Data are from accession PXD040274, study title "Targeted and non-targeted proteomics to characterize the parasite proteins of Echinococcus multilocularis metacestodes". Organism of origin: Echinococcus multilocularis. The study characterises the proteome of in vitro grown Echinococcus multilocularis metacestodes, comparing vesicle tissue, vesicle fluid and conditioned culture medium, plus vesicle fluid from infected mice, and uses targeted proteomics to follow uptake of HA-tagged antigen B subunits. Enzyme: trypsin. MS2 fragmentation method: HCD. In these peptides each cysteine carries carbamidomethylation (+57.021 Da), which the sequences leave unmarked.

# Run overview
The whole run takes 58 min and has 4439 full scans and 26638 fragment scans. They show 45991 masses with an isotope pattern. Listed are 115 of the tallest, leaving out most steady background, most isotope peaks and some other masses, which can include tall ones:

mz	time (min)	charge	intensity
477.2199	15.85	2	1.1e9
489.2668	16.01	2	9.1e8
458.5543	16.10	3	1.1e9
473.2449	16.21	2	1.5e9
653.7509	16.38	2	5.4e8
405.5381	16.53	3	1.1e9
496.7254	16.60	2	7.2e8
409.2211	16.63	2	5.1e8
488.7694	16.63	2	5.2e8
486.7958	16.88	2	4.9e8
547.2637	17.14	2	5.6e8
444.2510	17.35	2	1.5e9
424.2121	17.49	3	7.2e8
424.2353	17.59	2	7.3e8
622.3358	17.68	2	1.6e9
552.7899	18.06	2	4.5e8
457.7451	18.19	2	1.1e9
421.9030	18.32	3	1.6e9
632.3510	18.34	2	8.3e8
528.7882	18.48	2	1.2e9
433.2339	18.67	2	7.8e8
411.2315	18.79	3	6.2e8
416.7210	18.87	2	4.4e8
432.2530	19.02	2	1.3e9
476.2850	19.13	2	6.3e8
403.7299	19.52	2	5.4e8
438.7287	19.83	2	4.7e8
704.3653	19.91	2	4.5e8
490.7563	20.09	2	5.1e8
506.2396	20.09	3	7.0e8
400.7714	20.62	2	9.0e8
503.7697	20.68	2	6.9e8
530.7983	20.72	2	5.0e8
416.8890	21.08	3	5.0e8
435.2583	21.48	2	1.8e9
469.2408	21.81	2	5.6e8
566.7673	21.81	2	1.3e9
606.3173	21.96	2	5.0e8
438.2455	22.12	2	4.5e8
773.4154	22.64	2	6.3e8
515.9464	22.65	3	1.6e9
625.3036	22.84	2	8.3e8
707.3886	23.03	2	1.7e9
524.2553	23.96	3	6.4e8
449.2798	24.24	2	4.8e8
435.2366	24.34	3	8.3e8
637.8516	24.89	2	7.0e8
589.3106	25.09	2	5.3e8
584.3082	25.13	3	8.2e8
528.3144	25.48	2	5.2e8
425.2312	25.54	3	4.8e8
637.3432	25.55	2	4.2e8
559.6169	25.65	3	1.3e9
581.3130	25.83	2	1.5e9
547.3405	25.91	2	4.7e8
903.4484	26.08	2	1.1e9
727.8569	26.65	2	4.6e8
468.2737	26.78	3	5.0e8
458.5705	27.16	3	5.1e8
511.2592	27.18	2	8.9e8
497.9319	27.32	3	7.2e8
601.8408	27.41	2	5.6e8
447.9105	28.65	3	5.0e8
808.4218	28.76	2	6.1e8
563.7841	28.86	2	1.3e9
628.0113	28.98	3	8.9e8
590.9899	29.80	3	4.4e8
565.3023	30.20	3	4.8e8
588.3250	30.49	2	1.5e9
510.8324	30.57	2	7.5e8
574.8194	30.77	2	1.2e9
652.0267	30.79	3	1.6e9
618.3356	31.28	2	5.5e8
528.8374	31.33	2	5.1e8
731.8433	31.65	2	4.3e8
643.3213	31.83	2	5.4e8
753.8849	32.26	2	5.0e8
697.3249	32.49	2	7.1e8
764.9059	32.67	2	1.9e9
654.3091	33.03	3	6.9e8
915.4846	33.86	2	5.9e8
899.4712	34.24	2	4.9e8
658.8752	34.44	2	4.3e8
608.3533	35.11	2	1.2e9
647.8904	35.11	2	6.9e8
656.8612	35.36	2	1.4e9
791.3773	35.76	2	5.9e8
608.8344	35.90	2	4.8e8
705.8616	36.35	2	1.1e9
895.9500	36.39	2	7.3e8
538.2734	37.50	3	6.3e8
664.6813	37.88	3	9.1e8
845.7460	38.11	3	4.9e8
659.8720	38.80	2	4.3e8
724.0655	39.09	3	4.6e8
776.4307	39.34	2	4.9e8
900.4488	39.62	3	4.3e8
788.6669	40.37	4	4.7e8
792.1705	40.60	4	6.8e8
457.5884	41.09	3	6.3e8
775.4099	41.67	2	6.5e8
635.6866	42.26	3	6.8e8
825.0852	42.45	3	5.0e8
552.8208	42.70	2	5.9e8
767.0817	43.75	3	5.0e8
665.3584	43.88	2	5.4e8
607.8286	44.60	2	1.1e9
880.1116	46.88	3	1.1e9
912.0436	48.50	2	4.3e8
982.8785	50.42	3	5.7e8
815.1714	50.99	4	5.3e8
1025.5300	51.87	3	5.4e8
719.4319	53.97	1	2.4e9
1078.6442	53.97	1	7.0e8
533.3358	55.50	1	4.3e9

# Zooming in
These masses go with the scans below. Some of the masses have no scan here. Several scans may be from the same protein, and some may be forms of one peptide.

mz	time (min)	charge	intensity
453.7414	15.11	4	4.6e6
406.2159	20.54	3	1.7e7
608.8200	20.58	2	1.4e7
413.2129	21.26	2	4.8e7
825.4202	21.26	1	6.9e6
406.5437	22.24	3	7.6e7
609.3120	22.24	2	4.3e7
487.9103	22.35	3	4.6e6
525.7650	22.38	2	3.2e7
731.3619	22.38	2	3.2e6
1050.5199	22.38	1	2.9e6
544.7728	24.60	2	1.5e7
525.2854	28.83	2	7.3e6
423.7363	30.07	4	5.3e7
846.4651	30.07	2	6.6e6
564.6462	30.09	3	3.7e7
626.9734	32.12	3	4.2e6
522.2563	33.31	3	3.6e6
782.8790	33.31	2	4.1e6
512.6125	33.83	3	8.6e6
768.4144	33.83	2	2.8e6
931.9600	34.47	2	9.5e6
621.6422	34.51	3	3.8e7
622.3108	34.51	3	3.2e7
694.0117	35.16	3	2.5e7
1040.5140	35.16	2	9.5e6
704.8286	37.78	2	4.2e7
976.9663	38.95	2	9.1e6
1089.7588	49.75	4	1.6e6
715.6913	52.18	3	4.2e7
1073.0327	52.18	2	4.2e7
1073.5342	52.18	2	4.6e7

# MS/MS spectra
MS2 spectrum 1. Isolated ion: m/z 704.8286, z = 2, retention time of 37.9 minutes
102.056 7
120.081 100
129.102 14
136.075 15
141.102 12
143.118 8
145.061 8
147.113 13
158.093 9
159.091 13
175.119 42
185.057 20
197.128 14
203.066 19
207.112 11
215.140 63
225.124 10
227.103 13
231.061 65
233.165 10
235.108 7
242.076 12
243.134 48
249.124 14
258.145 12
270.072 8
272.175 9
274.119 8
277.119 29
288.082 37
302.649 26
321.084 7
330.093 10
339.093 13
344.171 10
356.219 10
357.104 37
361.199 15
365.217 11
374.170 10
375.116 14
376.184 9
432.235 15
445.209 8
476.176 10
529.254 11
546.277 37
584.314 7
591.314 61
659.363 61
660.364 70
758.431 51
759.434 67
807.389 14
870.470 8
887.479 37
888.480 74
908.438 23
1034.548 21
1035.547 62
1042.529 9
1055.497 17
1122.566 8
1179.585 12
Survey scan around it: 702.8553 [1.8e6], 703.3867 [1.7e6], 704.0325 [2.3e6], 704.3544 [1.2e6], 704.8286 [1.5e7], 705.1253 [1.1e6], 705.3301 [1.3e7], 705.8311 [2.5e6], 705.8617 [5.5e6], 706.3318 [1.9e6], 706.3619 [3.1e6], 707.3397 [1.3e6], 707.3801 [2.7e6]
Ion assignments:
175.119,y1+
361.199,y2+
432.235,y3+
546.277,y4+
659.363,y5+
758.431,y6+
887.479,y7+
1034.548,y8+
231.061,b2+
288.082,b3+
375.116,b4+
158.093,y1-NH3+
344.171,y2-NH3+
529.254,y4-NH3+
270.072,b3-H2O+
357.104,b4-H2O+
203.066,a2+
145.061,internal-GS
207.112,internal-SF-CO
235.108,internal-SF
249.124,internal-FE-CO
277.119,internal-FE
376.184,internal-FEV
102.056,Imm-E
120.081,Imm-F
159.091,Imm-W
First choice: DDGSFEVINAWR
Chance of being right: 0.99
Protein: Glutamate dehydrogenase (A0A068Y8H1)

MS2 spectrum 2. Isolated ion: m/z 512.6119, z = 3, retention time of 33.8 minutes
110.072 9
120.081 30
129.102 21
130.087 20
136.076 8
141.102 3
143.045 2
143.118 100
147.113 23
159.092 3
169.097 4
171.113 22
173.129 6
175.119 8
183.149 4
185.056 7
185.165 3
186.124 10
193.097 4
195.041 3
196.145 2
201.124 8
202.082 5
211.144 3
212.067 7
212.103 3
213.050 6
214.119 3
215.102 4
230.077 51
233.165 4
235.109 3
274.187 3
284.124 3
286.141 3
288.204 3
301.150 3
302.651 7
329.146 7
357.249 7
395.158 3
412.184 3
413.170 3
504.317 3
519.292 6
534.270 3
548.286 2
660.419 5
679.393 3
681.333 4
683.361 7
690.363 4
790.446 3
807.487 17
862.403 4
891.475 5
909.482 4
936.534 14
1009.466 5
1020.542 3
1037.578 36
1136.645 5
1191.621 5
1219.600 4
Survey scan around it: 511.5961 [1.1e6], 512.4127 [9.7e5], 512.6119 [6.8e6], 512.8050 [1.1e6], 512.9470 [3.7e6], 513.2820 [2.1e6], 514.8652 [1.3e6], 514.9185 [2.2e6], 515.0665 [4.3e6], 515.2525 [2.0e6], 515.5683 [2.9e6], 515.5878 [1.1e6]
Ion assignments:
147.113,y1+
357.249,y3+
504.317,y4+
660.419,y5+
807.487,y6+
936.534,y7+
1037.578,y8+
519.292,y8++
1136.645,y9+
683.361,y11++
171.113,b2+
286.141,b3+
129.102,y1-H2O+
130.087,y1-NH3+
1020.542,y8-NH3+
143.118,a2+
173.129,internal-VT-CO
183.149,internal-PI-CO
186.124,internal-NV-CO
201.124,internal-VT
202.082,internal-DN-CO
211.144,internal-PI
214.119,internal-NV
215.102,internal-VD
230.077,internal-DN
329.146,internal-VDN
534.270,internal-TEFR
120.081,Imm-F
First choice: AVDNVTEFRFPIK
Chance of being right: 0.99
Protein: Glutamate dehydrogenase (A0A068Y8H1)

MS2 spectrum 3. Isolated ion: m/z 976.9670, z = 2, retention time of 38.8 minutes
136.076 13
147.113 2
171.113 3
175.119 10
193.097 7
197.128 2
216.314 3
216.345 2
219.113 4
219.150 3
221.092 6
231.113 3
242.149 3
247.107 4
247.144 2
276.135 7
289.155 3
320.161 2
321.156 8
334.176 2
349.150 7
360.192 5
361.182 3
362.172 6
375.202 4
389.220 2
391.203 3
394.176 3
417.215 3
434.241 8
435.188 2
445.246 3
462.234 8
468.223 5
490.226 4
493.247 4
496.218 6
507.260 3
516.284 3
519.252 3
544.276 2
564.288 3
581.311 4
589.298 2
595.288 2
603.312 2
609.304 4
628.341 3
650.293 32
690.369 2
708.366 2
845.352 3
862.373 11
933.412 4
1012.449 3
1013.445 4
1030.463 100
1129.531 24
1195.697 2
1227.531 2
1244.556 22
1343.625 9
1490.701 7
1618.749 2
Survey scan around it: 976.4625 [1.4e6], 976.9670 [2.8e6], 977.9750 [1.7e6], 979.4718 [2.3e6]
Ion assignments:
175.119,y1+
361.182,y3+
519.252,y5+
650.293,y6+
862.373,y8+
933.412,y9+
1030.463,y10+
1129.531,y11+
1244.556,y12+
1343.625,y13+
1618.749,y16+
221.092,b2+
334.176,b3+
462.234,b5+
609.304,b6+
708.366,b7+
1490.701,b15+
845.352,y8-NH3+
1012.449,y10-H2O+
1013.445,y10-NH3+
1227.531,y12-NH3+
193.097,a2+
434.241,a5+
581.311,a6+
171.113,internal-IG
197.128,internal-VP
219.113,internal-AF
219.150,internal-FV-CO
242.149,internal-IGA
247.144,internal-FV
276.135,internal-GAF
362.172,internal-FVD
375.202,internal-GAFV
389.220,internal-IGAF
136.076,Imm-Y
First choice: GYIGAFVDVPAPDMGTGER selected as M+1
Chance of being right: 0.99
Protein: Glutamate dehydrogenase (A0A068Y8H1)

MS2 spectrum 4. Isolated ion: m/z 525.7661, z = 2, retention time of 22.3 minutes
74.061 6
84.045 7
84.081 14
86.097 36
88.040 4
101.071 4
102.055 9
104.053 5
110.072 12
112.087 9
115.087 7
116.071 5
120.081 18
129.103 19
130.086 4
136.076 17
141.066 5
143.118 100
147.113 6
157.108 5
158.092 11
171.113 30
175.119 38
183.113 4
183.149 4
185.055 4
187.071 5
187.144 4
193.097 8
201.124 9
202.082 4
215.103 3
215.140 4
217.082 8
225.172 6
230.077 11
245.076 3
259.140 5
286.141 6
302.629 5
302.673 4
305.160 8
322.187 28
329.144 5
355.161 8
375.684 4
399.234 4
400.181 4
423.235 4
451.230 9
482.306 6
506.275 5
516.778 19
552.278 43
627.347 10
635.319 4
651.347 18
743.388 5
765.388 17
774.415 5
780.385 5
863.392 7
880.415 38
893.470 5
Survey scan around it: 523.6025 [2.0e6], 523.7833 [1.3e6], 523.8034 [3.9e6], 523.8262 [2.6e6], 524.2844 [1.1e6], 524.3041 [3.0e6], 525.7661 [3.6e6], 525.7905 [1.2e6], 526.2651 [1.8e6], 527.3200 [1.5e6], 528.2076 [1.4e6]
Against scan 2, this peptide measures about 485.30 Da lighter. Recurring here: that scan's b2+ and b3+. Moved by the same mass: scan 2's y5+ to 175.119 (y1+ here), y6+ to 322.187 (y2+ here), y7+ to 451.230 (y3+ here), y8+ to 552.278 (y4+ here), y9+ to 651.347 (y5+ here).
Ion assignments:
175.119,y1+
322.187,y2+
451.230,y3+
552.278,y4+
651.347,y5+
765.388,y6+
880.415,y7+
171.113,b2+
286.141,b3+
400.181,b4+
157.108,y1-H2O+
158.092,y1-NH3+
305.160,y2-NH3+
863.392,y7-NH3+
143.118,a2+
183.113,internal-VT-H2O
201.124,internal-VT
202.082,internal-DN-CO
215.103,internal-VD
230.077,internal-DN
329.144,internal-VDN
74.061,Imm-T
84.045,Imm-E-H2O
88.040,Imm-D
102.055,Imm-E
112.087,Imm-R-NH3
120.081,Imm-F
First choice: AVDNVTEFR
Chance of being right: 0.99
Protein: Glutamate dehydrogenase (A0A068Y8H1)

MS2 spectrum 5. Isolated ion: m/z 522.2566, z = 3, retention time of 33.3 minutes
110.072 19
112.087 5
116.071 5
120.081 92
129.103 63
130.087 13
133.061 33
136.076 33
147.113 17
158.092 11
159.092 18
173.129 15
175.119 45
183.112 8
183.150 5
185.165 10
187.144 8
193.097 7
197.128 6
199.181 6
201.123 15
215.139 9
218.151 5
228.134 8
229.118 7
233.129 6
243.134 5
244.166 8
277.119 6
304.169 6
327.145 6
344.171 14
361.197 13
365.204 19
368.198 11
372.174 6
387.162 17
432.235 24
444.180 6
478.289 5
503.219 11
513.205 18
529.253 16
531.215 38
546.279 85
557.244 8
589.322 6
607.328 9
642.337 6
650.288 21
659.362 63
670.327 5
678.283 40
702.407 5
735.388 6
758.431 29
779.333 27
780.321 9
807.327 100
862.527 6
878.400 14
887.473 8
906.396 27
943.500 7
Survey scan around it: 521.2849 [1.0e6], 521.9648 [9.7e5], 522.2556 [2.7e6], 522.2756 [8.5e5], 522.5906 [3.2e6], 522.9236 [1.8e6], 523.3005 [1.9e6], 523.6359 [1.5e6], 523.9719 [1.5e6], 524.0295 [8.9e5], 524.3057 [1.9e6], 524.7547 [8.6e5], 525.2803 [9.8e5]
Against scan 1, the neutral mass is about 156.11 Da heavier. Shared peaks include that scan's y1+, y2+, y3+, y4+, y5+, y6+ and y7+. Moved by the same mass: that scan's b2+ to 387.162 (b3+ here), b3+ to 444.180 (b4+ here), b4+ to 531.215 (b5+ here).
Ion assignments:
175.119,y1+
361.197,y2+
432.235,y3+
546.279,y4+
659.362,y5+
758.431,y6+
887.473,y7+
387.162,b3+
444.180,b4+
531.215,b5+
678.283,b6+
807.327,b7+
906.396,b8+
158.092,y1-NH3+
344.171,y2-NH3+
529.253,y4-NH3+
642.337,y5-NH3+
513.205,b5-H2O+
503.219,a5+
650.288,a6+
779.333,a7+
878.400,a8+
201.123,internal-EV-CO
228.134,internal-IN
229.118,internal-EV
277.119,internal-FE
112.087,Imm-R-NH3
120.081,Imm-F
159.092,Imm-W
First choice: RDDGSFEVINAWR
Chance of being right: 0.99
Protein: Glutamate dehydrogenase (A0A068Y8H1)

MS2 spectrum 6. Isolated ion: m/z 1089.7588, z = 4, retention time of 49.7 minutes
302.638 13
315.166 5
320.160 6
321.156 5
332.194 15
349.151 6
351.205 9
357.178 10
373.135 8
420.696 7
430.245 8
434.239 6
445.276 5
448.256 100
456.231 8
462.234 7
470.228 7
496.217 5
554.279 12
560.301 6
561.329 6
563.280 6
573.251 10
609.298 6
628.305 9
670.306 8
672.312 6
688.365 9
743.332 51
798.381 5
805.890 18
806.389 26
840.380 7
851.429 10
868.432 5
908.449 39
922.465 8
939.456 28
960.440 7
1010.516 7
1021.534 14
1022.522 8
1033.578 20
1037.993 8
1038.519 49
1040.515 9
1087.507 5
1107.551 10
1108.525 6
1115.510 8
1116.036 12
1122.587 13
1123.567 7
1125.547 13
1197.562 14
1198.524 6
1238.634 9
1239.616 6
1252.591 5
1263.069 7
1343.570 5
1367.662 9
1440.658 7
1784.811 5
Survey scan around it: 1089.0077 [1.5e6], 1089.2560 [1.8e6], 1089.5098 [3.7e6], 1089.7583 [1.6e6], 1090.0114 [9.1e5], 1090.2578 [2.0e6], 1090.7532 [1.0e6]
Ion assignments:
332.194,y3+
445.276,y4+
560.301,y5+
688.365,y6+
851.429,y7+
908.449,y8+
1021.534,y9+
1122.587,y10+
462.234,b5+
609.298,b6+
922.465,b9+
315.166,y3-NH3+
434.239,a5+
First choice: GYIGAFVDVPAPDMGTGEREMAWMADTYAQTLGYQDINAK selected as M+3
Chance of being right: 0.90
Protein: Glutamate dehydrogenase (A0A068Y8H1)

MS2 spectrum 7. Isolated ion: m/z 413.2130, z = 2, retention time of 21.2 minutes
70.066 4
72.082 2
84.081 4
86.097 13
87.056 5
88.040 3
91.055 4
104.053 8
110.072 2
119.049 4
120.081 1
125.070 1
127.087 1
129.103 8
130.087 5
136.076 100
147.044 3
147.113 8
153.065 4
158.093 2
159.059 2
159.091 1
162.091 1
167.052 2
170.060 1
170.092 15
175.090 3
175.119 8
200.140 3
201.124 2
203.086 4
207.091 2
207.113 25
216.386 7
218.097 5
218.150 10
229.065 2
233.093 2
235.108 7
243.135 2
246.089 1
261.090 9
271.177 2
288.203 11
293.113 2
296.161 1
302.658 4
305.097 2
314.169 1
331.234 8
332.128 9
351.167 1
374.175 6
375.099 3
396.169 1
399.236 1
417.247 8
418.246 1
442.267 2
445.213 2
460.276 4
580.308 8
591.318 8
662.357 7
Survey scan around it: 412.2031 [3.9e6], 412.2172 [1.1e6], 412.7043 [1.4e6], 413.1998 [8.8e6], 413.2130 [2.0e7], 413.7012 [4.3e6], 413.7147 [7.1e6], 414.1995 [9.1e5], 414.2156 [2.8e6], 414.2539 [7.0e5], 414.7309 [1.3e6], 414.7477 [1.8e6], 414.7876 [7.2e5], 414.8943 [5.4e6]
Ion assignments:
147.113,y1+
218.150,y2+
331.234,y3+
460.276,y4+
591.318,y5+
296.161,y5++
662.357,y6+
235.108,b2+
129.103,y1-H2O+
130.087,y1-NH3+
200.140,y2-H2O+
201.124,y2-NH3+
442.267,y4-H2O+
207.113,a2+
175.090,internal-AM-CO
203.086,internal-AM
243.135,internal-EL
261.090,internal-ME
314.169,internal-ELA
332.128,internal-AME
374.175,internal-MEL
445.213,internal-AMEL
84.081,Imm-K-NH3
86.097,Imm-L/I
104.053,Imm-M
136.076,Imm-Y
First choice: YAMELAK
Chance of being right: 0.99
Protein: Glutamate dehydrogenase (A0A068Y8H1)

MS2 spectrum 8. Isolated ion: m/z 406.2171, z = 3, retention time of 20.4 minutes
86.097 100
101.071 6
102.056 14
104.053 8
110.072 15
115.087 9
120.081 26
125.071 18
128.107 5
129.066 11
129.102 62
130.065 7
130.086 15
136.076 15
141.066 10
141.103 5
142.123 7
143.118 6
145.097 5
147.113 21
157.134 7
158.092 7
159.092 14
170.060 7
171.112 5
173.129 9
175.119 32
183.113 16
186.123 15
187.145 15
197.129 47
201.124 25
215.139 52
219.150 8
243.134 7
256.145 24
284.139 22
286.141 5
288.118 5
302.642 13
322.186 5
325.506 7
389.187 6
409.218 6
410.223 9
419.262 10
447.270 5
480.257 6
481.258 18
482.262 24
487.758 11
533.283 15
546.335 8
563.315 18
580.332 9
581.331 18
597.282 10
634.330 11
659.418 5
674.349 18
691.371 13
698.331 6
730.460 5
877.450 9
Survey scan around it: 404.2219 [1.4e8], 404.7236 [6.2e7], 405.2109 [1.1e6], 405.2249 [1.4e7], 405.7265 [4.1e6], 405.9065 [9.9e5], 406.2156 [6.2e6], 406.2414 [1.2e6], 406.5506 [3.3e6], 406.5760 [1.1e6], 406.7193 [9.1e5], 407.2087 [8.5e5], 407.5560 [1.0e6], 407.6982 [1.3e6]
Ion assignments:
147.113,y1+
419.262,y4+
563.315,y6+
691.371,y7+
877.450,y8+
487.758,y9++
325.506,y9+++
243.134,b2+
129.102,y1-H2O+
130.086,y1-NH3+
674.349,y7-NH3+
102.056,a1+
215.139,a2+
86.097,Imm-L/I
101.071,Imm-Q
159.092,Imm-W
First choice: ELPWQGSSGKK
Chance of being right: 0.99
Protein: Glutamate dehydrogenase (A0A068Y8H1)

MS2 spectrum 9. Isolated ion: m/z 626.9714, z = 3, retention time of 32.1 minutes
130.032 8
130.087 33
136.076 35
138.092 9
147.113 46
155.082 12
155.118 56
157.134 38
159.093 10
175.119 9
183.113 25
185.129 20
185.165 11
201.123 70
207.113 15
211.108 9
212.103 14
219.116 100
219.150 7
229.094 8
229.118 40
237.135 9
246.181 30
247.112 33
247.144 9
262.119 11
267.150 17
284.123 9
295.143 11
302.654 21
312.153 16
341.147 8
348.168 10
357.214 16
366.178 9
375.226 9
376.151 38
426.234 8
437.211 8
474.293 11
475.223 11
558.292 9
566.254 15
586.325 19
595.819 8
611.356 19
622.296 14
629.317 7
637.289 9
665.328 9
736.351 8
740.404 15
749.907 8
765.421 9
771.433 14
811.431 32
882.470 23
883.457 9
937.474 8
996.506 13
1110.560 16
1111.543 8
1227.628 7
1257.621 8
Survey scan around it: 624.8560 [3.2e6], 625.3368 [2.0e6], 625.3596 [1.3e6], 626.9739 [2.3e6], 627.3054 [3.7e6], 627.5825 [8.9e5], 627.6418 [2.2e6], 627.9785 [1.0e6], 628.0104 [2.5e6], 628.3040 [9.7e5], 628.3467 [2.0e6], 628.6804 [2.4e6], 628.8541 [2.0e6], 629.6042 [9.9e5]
Ion assignments:
147.113,y1+
246.181,y2+
375.226,y3+
474.293,y4+
611.356,y5+
740.404,y6+
811.431,y7+
882.470,y8+
996.506,y9+
1110.560,y10+
1257.621,y11+
629.317,y11++
247.112,b2+
376.151,b3+
475.223,b4+
622.296,b5+
130.087,y1-NH3+
357.214,y3-H2O+
183.113,b2-CH4SO+
312.153,b3-CH4SO+
558.292,b5-CH4SO+
219.116,a2+
201.123,internal-VE-CO
211.108,internal-VE-H2O
219.150,internal-VF-CO
229.094,internal-NN
229.118,internal-VE
237.135,internal-HV
247.144,internal-VF
262.119,internal-FN
267.150,internal-FF-CO
295.143,internal-FF
348.168,internal-EHV-H2O
366.178,internal-EHV
First choice: M(ox)VEVFFNNAAEHVEVK
Chance of being right: 0.99
Protein: Glutamate dehydrogenase (A0A068Y8H1)

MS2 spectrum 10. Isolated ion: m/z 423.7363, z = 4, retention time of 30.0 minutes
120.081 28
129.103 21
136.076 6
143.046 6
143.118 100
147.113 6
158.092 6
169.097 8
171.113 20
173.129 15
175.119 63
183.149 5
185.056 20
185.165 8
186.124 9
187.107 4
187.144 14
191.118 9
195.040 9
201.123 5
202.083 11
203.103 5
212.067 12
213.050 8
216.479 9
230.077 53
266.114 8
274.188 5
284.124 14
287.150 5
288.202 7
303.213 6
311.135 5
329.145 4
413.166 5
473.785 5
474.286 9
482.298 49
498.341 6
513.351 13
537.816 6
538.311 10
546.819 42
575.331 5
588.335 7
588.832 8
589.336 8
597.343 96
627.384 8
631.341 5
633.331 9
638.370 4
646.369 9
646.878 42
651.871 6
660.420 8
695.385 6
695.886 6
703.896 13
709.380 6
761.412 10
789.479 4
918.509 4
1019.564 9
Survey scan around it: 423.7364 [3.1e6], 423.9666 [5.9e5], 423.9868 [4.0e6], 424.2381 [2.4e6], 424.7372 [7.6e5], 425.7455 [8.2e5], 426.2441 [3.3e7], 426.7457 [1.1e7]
Against scan 2, the neutral mass is about 156.10 Da heavier. The peaks in common include that scan's b2+. Shifted by that mass, divided by the ion's charge: scan 2's y1+ to 303.213 (y2+ here), y3+ to 513.351 (y4+ here), y4+ to 660.420 (y5+ here), y8++ to 597.343 (y9++ here), y11++ to 761.412 (y12++ here).
Ion assignments:
175.119,y1+
303.213,y2+
513.351,y4+
660.420,y5+
482.298,y7++
546.819,y8++
597.343,y9++
646.878,y10++
703.896,y11++
761.412,y12++
171.113,b2+
158.092,y1-NH3+
473.785,y7-NH3++
537.816,y8-H2O++
538.311,y8-NH3++
588.335,y9-H2O++
588.832,y9-NH3++
638.370,y10-NH3++
695.385,y11-NH3++
143.118,a2+
173.129,internal-VT-CO
201.123,internal-VT
202.083,internal-DN-CO
230.077,internal-DN
329.145,internal-VDN
120.081,Imm-F
589.336,y9-NH3++ iso1
695.886,y11-NH3++ iso1
First choice: AVDNVTEFRFPIKR
Chance of being right: 0.99
Protein: Glutamate dehydrogenase (A0A068Y8H1)

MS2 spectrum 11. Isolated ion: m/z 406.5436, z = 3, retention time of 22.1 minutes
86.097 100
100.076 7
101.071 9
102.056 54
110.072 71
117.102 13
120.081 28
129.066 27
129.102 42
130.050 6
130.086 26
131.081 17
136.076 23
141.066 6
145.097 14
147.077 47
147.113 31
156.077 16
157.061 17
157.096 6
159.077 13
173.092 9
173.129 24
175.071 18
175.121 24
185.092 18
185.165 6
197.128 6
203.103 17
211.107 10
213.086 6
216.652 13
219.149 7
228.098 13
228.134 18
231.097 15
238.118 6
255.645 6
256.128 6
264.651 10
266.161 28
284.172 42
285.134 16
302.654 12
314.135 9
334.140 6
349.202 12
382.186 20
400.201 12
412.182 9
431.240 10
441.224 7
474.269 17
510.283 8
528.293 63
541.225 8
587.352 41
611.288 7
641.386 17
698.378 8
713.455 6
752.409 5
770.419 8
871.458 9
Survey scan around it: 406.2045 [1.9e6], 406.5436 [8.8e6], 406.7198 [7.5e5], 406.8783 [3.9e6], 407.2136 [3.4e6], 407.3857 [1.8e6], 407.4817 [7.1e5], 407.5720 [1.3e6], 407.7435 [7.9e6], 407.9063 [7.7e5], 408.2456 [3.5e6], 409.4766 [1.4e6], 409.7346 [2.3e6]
Ion assignments:
147.113,y1+
284.172,y2+
431.240,y3+
528.293,y4+
264.651,y4++
770.419,y6+
175.071,b2+
129.102,y1-H2O+
130.086,y1-NH3+
266.161,y2-H2O+
510.283,y4-H2O+
752.409,y6-H2O+
157.061,b2-H2O+
228.098,b3-H2O+
147.077,a2+
131.081,internal-SA-CO
141.066,internal-SA-H2O
145.097,internal-AT-CO
159.077,internal-SA
173.092,internal-AT
185.092,internal-TT-H2O
203.103,internal-TT
213.086,internal-TE-H2O
231.097,internal-TE
285.134,internal-FH
382.186,internal-PFH
86.097,Imm-L/I
102.056,Imm-E
110.072,Imm-H
120.081,Imm-F
First choice: SSATTELPFHK
Chance of being right: 0.99
Protein: Glutamate dehydrogenase (A0A068Y8H1)

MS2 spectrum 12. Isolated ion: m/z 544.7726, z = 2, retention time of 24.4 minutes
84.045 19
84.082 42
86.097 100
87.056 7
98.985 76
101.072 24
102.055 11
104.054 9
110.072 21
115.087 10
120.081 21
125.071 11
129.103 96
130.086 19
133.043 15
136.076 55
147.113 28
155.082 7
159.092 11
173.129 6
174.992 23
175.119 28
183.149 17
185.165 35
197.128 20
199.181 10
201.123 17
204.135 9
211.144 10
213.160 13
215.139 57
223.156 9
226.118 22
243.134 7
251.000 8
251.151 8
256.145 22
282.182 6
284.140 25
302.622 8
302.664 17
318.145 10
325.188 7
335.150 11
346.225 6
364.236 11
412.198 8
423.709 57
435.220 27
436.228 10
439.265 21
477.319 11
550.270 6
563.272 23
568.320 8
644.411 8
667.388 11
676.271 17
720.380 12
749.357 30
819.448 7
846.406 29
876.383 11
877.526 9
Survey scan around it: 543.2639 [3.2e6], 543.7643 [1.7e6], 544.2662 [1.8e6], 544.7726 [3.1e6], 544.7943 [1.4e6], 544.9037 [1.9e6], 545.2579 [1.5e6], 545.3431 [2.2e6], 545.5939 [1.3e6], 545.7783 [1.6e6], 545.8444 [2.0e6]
Against scan 8, the neutral mass is about 128.10 Da lighter. The peaks in common include scan 8's b2+ and y1+. Moved by the same mass, divided by the ion's charge: that scan's y6+ to 435.220 (y5+ here), y7+ to 563.272 (y6+ here), y8+ to 749.357 (y7+ here), y9++ to 423.709 (y8++ here).
Ion assignments:
147.113,y1+
204.135,y2+
435.220,y5+
563.272,y6+
749.357,y7+
846.406,y8+
423.709,y8++
243.134,b2+
129.103,y1-H2O+
130.086,y1-NH3+
102.055,a1+
215.139,a2+
412.198,internal-PWQ
84.045,Imm-E-H2O
84.082,Imm-K-NH3
86.097,Imm-L/I
101.072,Imm-Q
159.092,Imm-W
First choice: ELPWQGSSGK
Chance of being right: 0.99
Protein: Glutamate dehydrogenase (A0A068Y8H1)

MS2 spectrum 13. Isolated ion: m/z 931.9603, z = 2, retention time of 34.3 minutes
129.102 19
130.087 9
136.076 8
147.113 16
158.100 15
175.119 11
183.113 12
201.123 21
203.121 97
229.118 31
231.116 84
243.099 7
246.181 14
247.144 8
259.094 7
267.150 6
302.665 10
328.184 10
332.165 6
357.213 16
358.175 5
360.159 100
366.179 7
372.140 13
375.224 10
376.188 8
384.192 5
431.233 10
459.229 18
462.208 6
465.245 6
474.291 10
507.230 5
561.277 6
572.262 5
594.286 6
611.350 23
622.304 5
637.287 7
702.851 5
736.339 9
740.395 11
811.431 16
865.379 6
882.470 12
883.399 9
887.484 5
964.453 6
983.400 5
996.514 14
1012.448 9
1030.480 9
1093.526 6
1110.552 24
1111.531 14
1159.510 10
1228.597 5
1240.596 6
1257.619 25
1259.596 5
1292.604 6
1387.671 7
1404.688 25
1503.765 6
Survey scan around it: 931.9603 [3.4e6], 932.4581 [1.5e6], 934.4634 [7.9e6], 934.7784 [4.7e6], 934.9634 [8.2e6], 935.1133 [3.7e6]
Compared with scan 9, the neutral mass is about 15.99 Da lighter. Recurring here: scan 9's y4+, y5+, y6+, y7+, y8+, y9+, y10+ and y11+. Moved by the same mass: that scan's b3+ to 360.159, b4+ to 459.229.
Ion assignments:
147.113,y1+
246.181,y2+
375.224,y3+
474.291,y4+
611.350,y5+
740.395,y6+
811.431,y7+
882.470,y8+
996.514,y9+
1110.552,y10+
1257.619,y11+
1404.688,y12+
702.851,y12++
1503.765,y13+
231.116,b2+
360.159,b3+
459.229,b4+
129.102,y1-H2O+
130.087,y1-NH3+
357.213,y3-H2O+
1093.526,y10-NH3+
1240.596,y11-NH3+
1387.671,y12-NH3+
736.339,b13-NH3++
203.121,a2+
332.165,a3+
431.233,a4+
201.123,internal-VE-CO
229.118,internal-VE
247.144,internal-VF
358.175,internal-EVF-H2O
366.179,internal-EHV
376.188,internal-EVF
465.245,internal-HVEV
First choice: MVEVFFNNAAEHVEVK
Chance of being right: 0.99
Protein: Glutamate dehydrogenase (A0A068Y8H1)

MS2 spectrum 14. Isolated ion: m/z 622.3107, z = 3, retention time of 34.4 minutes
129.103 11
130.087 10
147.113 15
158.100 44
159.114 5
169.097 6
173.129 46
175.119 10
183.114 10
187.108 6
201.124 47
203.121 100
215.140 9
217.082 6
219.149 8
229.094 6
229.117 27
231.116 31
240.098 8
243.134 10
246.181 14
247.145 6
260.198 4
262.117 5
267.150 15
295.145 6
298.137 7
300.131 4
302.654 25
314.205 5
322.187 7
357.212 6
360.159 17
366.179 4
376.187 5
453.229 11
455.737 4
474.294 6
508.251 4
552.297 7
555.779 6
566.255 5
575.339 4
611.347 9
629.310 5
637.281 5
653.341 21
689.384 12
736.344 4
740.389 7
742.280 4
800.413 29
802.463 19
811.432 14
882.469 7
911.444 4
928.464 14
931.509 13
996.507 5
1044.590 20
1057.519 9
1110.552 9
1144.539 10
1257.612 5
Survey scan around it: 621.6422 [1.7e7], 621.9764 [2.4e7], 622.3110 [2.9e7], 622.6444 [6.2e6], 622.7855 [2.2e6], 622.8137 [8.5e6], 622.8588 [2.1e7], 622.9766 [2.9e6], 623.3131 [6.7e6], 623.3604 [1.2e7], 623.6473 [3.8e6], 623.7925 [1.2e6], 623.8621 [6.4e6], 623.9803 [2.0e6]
Ion assignments:
147.113,y1+
246.181,y2+
474.294,y4+
611.347,y5+
740.389,y6+
811.432,y7+
882.469,y8+
996.507,y9+
1110.552,y10+
555.779,y10++
1257.612,y11+
629.310,y11++
231.116,b2+
360.159,b3+
129.103,y1-H2O+
130.087,y1-NH3+
357.212,y3-H2O+
736.344,b13-NH3++
203.121,a2+
300.131,internal-NNA
366.179,internal-EHV
376.187,internal-EVF
508.251,internal-VFFN
First choice: MVEVFFNNAAEHVEVK selected as M+2
Chance of being right: 0.99
Protein: Glutamate dehydrogenase (A0A068Y8H1)

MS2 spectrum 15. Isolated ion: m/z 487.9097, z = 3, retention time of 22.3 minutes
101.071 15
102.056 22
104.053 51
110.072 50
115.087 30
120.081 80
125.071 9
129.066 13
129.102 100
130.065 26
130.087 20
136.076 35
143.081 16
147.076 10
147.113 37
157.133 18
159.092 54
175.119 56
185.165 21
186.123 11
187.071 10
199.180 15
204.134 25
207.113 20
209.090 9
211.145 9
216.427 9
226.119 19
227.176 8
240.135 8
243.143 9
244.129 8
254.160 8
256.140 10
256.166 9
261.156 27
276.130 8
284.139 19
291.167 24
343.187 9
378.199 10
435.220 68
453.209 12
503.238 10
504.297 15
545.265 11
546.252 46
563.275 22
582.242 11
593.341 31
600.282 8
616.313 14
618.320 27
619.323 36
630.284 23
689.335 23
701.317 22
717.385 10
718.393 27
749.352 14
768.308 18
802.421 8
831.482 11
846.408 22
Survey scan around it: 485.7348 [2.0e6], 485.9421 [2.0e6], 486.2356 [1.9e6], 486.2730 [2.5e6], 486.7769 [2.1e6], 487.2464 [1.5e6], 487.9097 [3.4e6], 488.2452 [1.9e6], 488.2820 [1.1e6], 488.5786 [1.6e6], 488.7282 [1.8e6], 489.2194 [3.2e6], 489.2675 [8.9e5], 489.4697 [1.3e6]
Relative to scan 12, the neutral mass is about 373.18 Da heavier. Shared peaks include scan 12's y1+, y2+, y5+, y6+, y7+ and y8+. Shifted by that mass: scan 12's b2+ to 616.313 (b5+ here).
Ion assignments:
147.113,y1+
204.134,y2+
291.167,y3+
378.199,y4+
435.220,y5+
563.275,y6+
749.352,y7+
846.408,y8+
616.313,b5+
129.102,y1-H2O+
130.087,y1-NH3+
186.123,y2-H2O+
545.265,y6-H2O+
546.252,y6-NH3+
101.071,Imm-Q
102.056,Imm-E
104.053,Imm-M
159.092,Imm-W
First choice: MNKELPWQGSSGK
Chance of being right: 0.99
Protein: Glutamate dehydrogenase (A0A068Y8H1)

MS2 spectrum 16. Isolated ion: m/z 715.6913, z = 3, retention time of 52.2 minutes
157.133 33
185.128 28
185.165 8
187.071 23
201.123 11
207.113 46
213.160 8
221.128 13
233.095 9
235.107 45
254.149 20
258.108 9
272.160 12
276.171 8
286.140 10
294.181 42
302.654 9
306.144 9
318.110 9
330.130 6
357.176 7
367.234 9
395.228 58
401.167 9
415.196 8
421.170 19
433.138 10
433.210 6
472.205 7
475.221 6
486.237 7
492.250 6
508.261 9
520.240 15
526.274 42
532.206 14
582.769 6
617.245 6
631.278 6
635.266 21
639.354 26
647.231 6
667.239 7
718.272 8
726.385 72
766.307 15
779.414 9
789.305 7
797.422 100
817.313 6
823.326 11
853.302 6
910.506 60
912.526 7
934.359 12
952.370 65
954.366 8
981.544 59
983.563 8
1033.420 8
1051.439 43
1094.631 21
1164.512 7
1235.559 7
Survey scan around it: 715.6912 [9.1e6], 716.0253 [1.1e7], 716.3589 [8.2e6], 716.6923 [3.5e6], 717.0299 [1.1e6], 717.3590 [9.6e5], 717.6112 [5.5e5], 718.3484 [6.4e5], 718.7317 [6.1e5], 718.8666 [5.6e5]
Ion assignments:
294.181,y2+
395.228,y3+
526.274,y4+
639.354,y5+
726.385,y6+
797.422,y7+
910.506,y8+
981.544,y9+
1094.631,y10+
235.107,b2+
306.144,b3+
421.170,b4+
520.240,b5+
635.266,b6+
766.307,b7+
823.326,b8+
952.370,b9+
1051.439,b10+
1164.512,b11+
1235.559,b12+
276.171,y2-H2O+
508.261,y4-H2O+
779.414,y7-H2O+
934.359,b9-H2O+
1033.420,b10-H2O+
207.113,a2+
157.133,internal-LA-CO
185.128,internal-LA
185.165,internal-VL-CO
187.071,internal-AD
201.123,internal-SL
213.160,internal-VL
233.095,internal-MT
254.149,internal-LAS-H2O
258.108,internal-AAD
272.160,internal-LAS
286.140,internal-ADV
318.110,internal-MGE
330.130,internal-DVD
357.176,internal-AADV
401.167,internal-ADVD
433.138,internal-DMGE
433.210,internal-SLMT
First choice: YAADVDMGEVLALASLMTFK
Chance of being right: 0.99
Protein: Glutamate dehydrogenase (A0A068Y8H1)

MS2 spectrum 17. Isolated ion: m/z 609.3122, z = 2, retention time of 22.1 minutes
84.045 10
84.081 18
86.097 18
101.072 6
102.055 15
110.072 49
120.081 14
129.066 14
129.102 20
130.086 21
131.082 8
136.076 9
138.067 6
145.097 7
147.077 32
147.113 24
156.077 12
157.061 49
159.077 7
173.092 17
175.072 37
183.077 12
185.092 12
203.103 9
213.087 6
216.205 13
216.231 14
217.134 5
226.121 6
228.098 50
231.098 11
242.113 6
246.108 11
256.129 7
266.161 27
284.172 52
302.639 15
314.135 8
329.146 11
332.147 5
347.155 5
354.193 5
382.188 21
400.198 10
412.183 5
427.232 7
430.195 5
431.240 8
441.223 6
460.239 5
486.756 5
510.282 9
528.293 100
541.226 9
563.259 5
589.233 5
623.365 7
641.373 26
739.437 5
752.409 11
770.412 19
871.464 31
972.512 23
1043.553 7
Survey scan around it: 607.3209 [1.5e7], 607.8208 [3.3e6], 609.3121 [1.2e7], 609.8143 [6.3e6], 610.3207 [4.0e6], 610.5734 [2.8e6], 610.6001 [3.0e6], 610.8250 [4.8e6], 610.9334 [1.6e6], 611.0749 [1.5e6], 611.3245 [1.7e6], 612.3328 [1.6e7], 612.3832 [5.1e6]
The same neutral mass as scan 11, in a different charge state and at about the same time. Recurring here: scan 11's b2+, y1+, y2+, y3+, y4+ and y6+.
Ion assignments:
147.113,y1+
284.172,y2+
431.240,y3+
528.293,y4+
641.373,y5+
770.412,y6+
871.464,y7+
972.512,y8+
486.756,y8++
1043.553,y9+
175.072,b2+
246.108,b3+
347.155,b4+
129.102,y1-H2O+
130.086,y1-NH3+
266.161,y2-H2O+
510.282,y4-H2O+
752.409,y6-H2O+
427.232,y7-H2O++
157.061,b2-H2O+
228.098,b3-H2O+
329.146,b4-H2O+
430.195,b5-H2O+
147.077,a2+
131.082,internal-SA-CO
145.097,internal-AT-CO
159.077,internal-SA
173.092,internal-AT
185.092,internal-TT-H2O
203.103,internal-TT
213.087,internal-TE-H2O
231.098,internal-TE
314.135,internal-TTE-H2O
332.147,internal-TTE
382.188,internal-PFH
84.045,Imm-E-H2O
84.081,Imm-K-NH3
86.097,Imm-L/I
102.055,Imm-E
110.072,Imm-H
120.081,Imm-F
First choice: SSATTELPFHK
Chance of being right: 0.99
Protein: Glutamate dehydrogenase (A0A068Y8H1)

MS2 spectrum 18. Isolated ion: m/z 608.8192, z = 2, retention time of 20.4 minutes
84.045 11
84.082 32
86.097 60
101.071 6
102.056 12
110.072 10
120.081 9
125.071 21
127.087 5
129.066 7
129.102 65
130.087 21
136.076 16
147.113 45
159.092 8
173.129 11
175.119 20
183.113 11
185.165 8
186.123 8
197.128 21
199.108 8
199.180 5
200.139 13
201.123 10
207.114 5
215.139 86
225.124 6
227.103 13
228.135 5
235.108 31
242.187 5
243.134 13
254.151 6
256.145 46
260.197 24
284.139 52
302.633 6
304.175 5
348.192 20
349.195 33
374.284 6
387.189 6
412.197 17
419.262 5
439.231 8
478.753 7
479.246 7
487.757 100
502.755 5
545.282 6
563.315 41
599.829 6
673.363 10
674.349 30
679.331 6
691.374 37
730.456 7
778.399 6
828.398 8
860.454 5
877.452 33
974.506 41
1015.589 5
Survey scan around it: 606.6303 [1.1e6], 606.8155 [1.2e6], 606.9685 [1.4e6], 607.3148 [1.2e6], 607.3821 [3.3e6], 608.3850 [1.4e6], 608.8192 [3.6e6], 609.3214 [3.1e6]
The same neutral mass as scan 8, in a different charge state and at about the same time. The peaks in common include scan 8's b2+, y1+, y4+, y6+, y7+, y8+ and y9++.
Ion assignments:
147.113,y1+
419.262,y4+
563.315,y6+
691.374,y7+
877.452,y8+
439.231,y8++
974.506,y9+
487.757,y9++
243.134,b2+
129.102,y1-H2O+
130.087,y1-NH3+
673.363,y7-H2O+
674.349,y7-NH3+
478.753,y9-H2O++
479.246,y9-NH3++
225.124,b2-H2O+
102.056,a1+
215.139,a2+
186.123,internal-GK
256.145,internal-PW-CO
284.139,internal-PW
412.197,internal-PWQ
84.045,Imm-E-H2O
84.082,Imm-K-NH3
86.097,Imm-L/I
101.071,Imm-Q
159.092,Imm-W
First choice: ELPWQGSSGKK
Chance of being right: 0.99
Protein: Glutamate dehydrogenase (A0A068Y8H1)

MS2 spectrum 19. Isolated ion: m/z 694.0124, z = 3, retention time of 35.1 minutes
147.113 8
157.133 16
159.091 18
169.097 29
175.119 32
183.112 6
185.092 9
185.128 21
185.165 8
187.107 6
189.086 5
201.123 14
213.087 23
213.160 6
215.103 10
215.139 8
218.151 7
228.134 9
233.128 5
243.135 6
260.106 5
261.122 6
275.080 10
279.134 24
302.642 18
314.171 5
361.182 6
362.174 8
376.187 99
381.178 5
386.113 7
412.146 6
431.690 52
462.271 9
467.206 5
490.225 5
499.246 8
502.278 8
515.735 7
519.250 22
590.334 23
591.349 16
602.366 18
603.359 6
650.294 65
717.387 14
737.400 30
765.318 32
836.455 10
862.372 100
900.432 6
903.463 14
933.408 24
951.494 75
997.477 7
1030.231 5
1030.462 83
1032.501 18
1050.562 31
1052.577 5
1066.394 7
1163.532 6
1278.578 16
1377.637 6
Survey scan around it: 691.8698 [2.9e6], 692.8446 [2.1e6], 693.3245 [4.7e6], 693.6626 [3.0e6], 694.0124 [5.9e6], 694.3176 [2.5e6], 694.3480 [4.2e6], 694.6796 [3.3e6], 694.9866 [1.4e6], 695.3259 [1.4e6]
Ion assignments:
175.119,y1+
361.182,y3+
519.250,y5+
650.294,y6+
765.318,y7+
862.372,y8+
431.690,y8++
933.408,y9+
467.206,y9++
1030.462,y10+
515.735,y10++
462.271,b4+
590.334,b6+
737.400,b7+
951.494,b9+
1050.562,b10+
169.097,b2-NH3+
185.092,internal-PD-CO
187.107,internal-VD-CO
213.087,internal-PD
215.103,internal-VD
362.174,internal-FVD
381.178,internal-PAPD
First choice: KGYIGAFVDVPAPDMGTGER
Chance of being right: 0.99
Protein: Glutamate dehydrogenase (A0A068Y8H1)
Probably co-isolated: IAECGGLVDMEWDGELKR [z=3] - b2+ 185.128, b3+ 314.171, y5+ 602.366, y6+ 717.387, y7+ 903.463, y10+ 1278.578

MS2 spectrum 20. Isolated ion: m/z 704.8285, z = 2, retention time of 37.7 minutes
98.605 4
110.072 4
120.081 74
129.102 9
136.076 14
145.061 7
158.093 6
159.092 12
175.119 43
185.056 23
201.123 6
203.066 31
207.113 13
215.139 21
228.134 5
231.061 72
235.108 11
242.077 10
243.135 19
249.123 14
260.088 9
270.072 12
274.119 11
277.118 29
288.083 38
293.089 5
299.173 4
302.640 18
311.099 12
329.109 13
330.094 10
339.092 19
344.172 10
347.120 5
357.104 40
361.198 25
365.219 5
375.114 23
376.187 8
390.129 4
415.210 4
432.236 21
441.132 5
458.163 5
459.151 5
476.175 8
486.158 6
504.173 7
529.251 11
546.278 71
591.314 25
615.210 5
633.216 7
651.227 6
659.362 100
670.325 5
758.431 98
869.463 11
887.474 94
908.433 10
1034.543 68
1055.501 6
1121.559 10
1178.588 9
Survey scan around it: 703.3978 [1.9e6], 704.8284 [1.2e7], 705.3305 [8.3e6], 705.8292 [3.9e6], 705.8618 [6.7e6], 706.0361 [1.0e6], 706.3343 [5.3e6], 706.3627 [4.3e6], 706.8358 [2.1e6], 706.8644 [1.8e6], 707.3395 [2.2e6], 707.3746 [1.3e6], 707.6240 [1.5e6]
The same precursor as scan 1 and at about the same time. Recurring here: scan 1's y1+, y2+, y3+, y4+, y5+, y6+, y7+ and y8+.
Ion assignments:
175.119,y1+
361.198,y2+
432.236,y3+
546.278,y4+
659.362,y5+
758.431,y6+
887.474,y7+
1034.543,y8+
1178.588,y10+
231.061,b2+
288.083,b3+
375.114,b4+
651.227,b6+
158.093,y1-NH3+
344.172,y2-NH3+
415.210,y3-NH3+
529.251,y4-NH3+
869.463,y7-H2O+
270.072,b3-H2O+
357.104,b4-H2O+
504.173,b5-H2O+
633.216,b6-H2O+
203.066,a2+
260.088,a3+
347.120,a4+
145.061,internal-GS
207.113,internal-SF-CO
228.134,internal-IN
235.108,internal-SF
249.123,internal-FE-CO
277.118,internal-FE
299.173,internal-INA
376.187,internal-FEV
120.081,Imm-F
159.092,Imm-W
First choice: DDGSFEVINAWR
Chance of being right: 0.99
Protein: Glutamate dehydrogenase (A0A068Y8H1)

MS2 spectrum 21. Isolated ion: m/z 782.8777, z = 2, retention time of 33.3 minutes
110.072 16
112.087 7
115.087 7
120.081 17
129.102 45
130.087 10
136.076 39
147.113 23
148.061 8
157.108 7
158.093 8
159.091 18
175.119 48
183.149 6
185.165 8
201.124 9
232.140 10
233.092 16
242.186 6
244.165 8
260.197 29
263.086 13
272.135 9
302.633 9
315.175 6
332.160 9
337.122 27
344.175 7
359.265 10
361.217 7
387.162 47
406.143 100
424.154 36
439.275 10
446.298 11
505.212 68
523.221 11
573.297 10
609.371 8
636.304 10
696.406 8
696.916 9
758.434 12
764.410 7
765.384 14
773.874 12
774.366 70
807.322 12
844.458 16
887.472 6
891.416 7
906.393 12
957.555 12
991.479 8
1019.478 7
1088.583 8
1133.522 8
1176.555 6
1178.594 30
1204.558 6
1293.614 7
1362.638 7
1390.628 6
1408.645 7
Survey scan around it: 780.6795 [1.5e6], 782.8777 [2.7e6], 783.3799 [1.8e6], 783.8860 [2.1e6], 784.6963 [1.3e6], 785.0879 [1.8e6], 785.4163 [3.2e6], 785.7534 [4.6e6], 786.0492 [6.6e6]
Same neutral mass as scan 5, at another charge and at about the same time. Recurring here: that scan's b3+, b7+, b8+, y1+, y6+ and y7+.
Ion assignments:
175.119,y1+
758.434,y6+
887.472,y7+
1178.594,y10+
1293.614,y11+
1408.645,y12+
272.135,b2+
387.162,b3+
807.322,b7+
906.393,b8+
1019.478,b9+
1133.522,b10+
1204.558,b11+
1390.628,b12+
157.108,y1-H2O+
158.093,y1-NH3+
344.175,y2-NH3+
991.479,a9+
1176.555,a11+
1362.638,a12+
773.874,precursor-H2O++
774.366,precursor-NH3++
112.087,Imm-R-NH3
120.081,Imm-F
159.091,Imm-W
First choice: RDDGSFEVINAWR
Chance of being right: 0.99
Protein: Glutamate dehydrogenase (A0A068Y8H1)

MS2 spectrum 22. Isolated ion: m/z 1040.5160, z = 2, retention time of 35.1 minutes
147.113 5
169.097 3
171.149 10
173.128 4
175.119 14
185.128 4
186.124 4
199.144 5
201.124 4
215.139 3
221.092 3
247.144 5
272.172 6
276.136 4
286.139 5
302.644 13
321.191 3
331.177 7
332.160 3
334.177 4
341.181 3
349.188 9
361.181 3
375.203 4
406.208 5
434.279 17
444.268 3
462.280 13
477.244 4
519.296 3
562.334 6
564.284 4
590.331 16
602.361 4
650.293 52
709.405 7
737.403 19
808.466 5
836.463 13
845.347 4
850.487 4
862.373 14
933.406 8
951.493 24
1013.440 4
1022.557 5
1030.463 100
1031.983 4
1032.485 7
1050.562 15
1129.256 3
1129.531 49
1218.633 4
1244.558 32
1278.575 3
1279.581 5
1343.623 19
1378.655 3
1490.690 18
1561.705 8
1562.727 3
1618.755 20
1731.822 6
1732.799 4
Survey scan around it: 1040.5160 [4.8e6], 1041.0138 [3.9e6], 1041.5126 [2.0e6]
The same neutral mass as scan 19, at another charge and at about the same time. The peaks in common include scan 19's b9+, b10+, y1+, y3+, y6+, y8+, y9+ and y10+.
Ion assignments:
175.119,y1+
361.181,y3+
650.293,y6+
862.373,y8+
933.406,y9+
1030.463,y10+
1129.531,y11+
1244.558,y12+
1343.623,y13+
1490.690,y14+
1618.755,y16+
1731.822,y17+
186.124,b2+
349.188,b3+
462.280,b4+
519.296,b5+
590.331,b6+
737.403,b7+
836.463,b8+
951.493,b9+
1050.562,b10+
1218.633,b12+
845.347,y8-NH3+
1013.440,y10-NH3+
169.097,b2-NH3+
331.177,b3-H2O+
332.160,b3-NH3+
444.268,b4-H2O+
321.191,a3+
434.279,a4+
562.334,a6+
709.405,a7+
1031.983,precursor-NH3++
221.092,internal-GY
247.144,internal-FV
276.136,internal-GAF
334.177,internal-GYI
375.203,internal-GAFV
1032.485,precursor-NH3++ iso1
First choice: KGYIGAFVDVPAPDMGTGER
Chance of being right: 0.99
Protein: Glutamate dehydrogenase (A0A068Y8H1)

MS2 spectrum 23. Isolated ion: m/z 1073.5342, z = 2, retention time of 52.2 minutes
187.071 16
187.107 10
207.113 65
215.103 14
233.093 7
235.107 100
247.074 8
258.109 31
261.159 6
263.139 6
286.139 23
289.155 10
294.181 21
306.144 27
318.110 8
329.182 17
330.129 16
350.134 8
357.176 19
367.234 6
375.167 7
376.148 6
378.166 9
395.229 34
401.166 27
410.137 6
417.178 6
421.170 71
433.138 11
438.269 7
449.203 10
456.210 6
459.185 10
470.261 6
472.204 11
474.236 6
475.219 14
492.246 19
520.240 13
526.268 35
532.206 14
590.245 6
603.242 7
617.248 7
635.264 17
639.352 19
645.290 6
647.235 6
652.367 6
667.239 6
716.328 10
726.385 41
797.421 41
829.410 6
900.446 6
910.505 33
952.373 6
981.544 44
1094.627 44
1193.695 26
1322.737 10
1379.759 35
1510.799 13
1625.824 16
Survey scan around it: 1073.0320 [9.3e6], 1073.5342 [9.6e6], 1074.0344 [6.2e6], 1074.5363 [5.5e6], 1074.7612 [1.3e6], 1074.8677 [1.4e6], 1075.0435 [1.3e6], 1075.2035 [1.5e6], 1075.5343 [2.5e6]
Ion assignments:
294.181,y2+
395.229,y3+
526.268,y4+
639.352,y5+
726.385,y6+
797.421,y7+
910.505,y8+
981.544,y9+
1094.627,y10+
1193.695,y11+
1322.737,y12+
1379.759,y13+
1510.799,y14+
1625.824,y15+
235.107,b2+
306.144,b3+
421.170,b4+
520.240,b5+
635.264,b6+
952.373,b9+
207.113,a2+
492.246,a5+
187.071,internal-AD
187.107,internal-DV-CO
215.103,internal-DV
233.093,internal-MT
247.074,internal-DM
258.109,internal-AAD
286.139,internal-ADV
318.110,internal-MGE
330.129,internal-DVD
357.176,internal-AADV
401.166,internal-ADVD
417.178,internal-MGEV
433.138,internal-DMGE
First choice: YAADVDMGEVLALASLMTFK selected as M+1
Chance of being right: 0.99
Protein: Glutamate dehydrogenase (A0A068Y8H1)

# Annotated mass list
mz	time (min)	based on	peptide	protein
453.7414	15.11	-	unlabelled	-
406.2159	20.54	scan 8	ELPWQGSSGKK	Glutamate dehydrogenase (A0A068Y8H1)
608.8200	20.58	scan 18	ELPWQGSSGKK	Glutamate dehydrogenase (A0A068Y8H1)
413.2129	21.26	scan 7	YAMELAK	Glutamate dehydrogenase (A0A068Y8H1)
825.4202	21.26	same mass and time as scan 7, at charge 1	YAMELAK	Glutamate dehydrogenase (A0A068Y8H1)
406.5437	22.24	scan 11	SSATTELPFHK	Glutamate dehydrogenase (A0A068Y8H1)
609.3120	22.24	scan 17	SSATTELPFHK	Glutamate dehydrogenase (A0A068Y8H1)
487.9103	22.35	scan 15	MNKELPWQGSSGK	Glutamate dehydrogenase (A0A068Y8H1)
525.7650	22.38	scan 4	AVDNVTEFR	Glutamate dehydrogenase (A0A068Y8H1)
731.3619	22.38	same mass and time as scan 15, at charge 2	MNKELPWQGSSGK	Glutamate dehydrogenase (A0A068Y8H1)
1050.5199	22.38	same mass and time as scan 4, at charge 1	AVDNVTEFR	Glutamate dehydrogenase (A0A068Y8H1)
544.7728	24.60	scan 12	ELPWQGSSGK	Glutamate dehydrogenase (A0A068Y8H1)
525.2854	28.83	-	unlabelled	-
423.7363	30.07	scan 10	AVDNVTEFRFPIKR	Glutamate dehydrogenase (A0A068Y8H1)
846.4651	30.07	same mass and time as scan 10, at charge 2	AVDNVTEFRFPIKR	Glutamate dehydrogenase (A0A068Y8H1)
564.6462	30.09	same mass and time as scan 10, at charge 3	AVDNVTEFRFPIKR	Glutamate dehydrogenase (A0A068Y8H1)
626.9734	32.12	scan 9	M(ox)VEVFFNNAAEHVEVK	Glutamate dehydrogenase (A0A068Y8H1)
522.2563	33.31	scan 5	RDDGSFEVINAWR	Glutamate dehydrogenase (A0A068Y8H1)
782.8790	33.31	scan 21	RDDGSFEVINAWR	Glutamate dehydrogenase (A0A068Y8H1)
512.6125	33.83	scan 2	AVDNVTEFRFPIK	Glutamate dehydrogenase (A0A068Y8H1)
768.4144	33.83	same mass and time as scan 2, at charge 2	AVDNVTEFRFPIK	Glutamate dehydrogenase (A0A068Y8H1)
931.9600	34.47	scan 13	MVEVFFNNAAEHVEVK	Glutamate dehydrogenase (A0A068Y8H1)
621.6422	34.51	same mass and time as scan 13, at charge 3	MVEVFFNNAAEHVEVK	Glutamate dehydrogenase (A0A068Y8H1)
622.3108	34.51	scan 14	MVEVFFNNAAEHVEVK selected as M+2	Glutamate dehydrogenase (A0A068Y8H1)
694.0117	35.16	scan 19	KGYIGAFVDVPAPDMGTGER	Glutamate dehydrogenase (A0A068Y8H1)
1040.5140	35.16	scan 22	KGYIGAFVDVPAPDMGTGER	Glutamate dehydrogenase (A0A068Y8H1)
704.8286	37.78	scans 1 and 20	DDGSFEVINAWR	Glutamate dehydrogenase (A0A068Y8H1)
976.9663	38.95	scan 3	GYIGAFVDVPAPDMGTGER selected as M+1	Glutamate dehydrogenase (A0A068Y8H1)
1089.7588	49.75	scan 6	GYIGAFVDVPAPDMGTGEREMAWMADTYAQTLGYQDINAK selected as M+3	Glutamate dehydrogenase (A0A068Y8H1)
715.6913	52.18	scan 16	YAADVDMGEVLALASLMTFK	Glutamate dehydrogenase (A0A068Y8H1)
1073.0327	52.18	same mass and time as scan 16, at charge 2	YAADVDMGEVLALASLMTFK	Glutamate dehydrogenase (A0A068Y8H1)
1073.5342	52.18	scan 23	YAADVDMGEVLALASLMTFK selected as M+1	Glutamate dehydrogenase (A0A068Y8H1)

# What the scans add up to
- Scans 1, 2, 3, 4, 5, 6, 7, 8, 9, 10, 11, 12, 13, 14, 15, 16, 17, 18, 19, 20, 21, 22 and 23: 15 peptides of Glutamate dehydrogenase (A0A068Y8H1). These scans cover residues 24-64, 77-102, 118-137 and 171-218 of its 522 residues.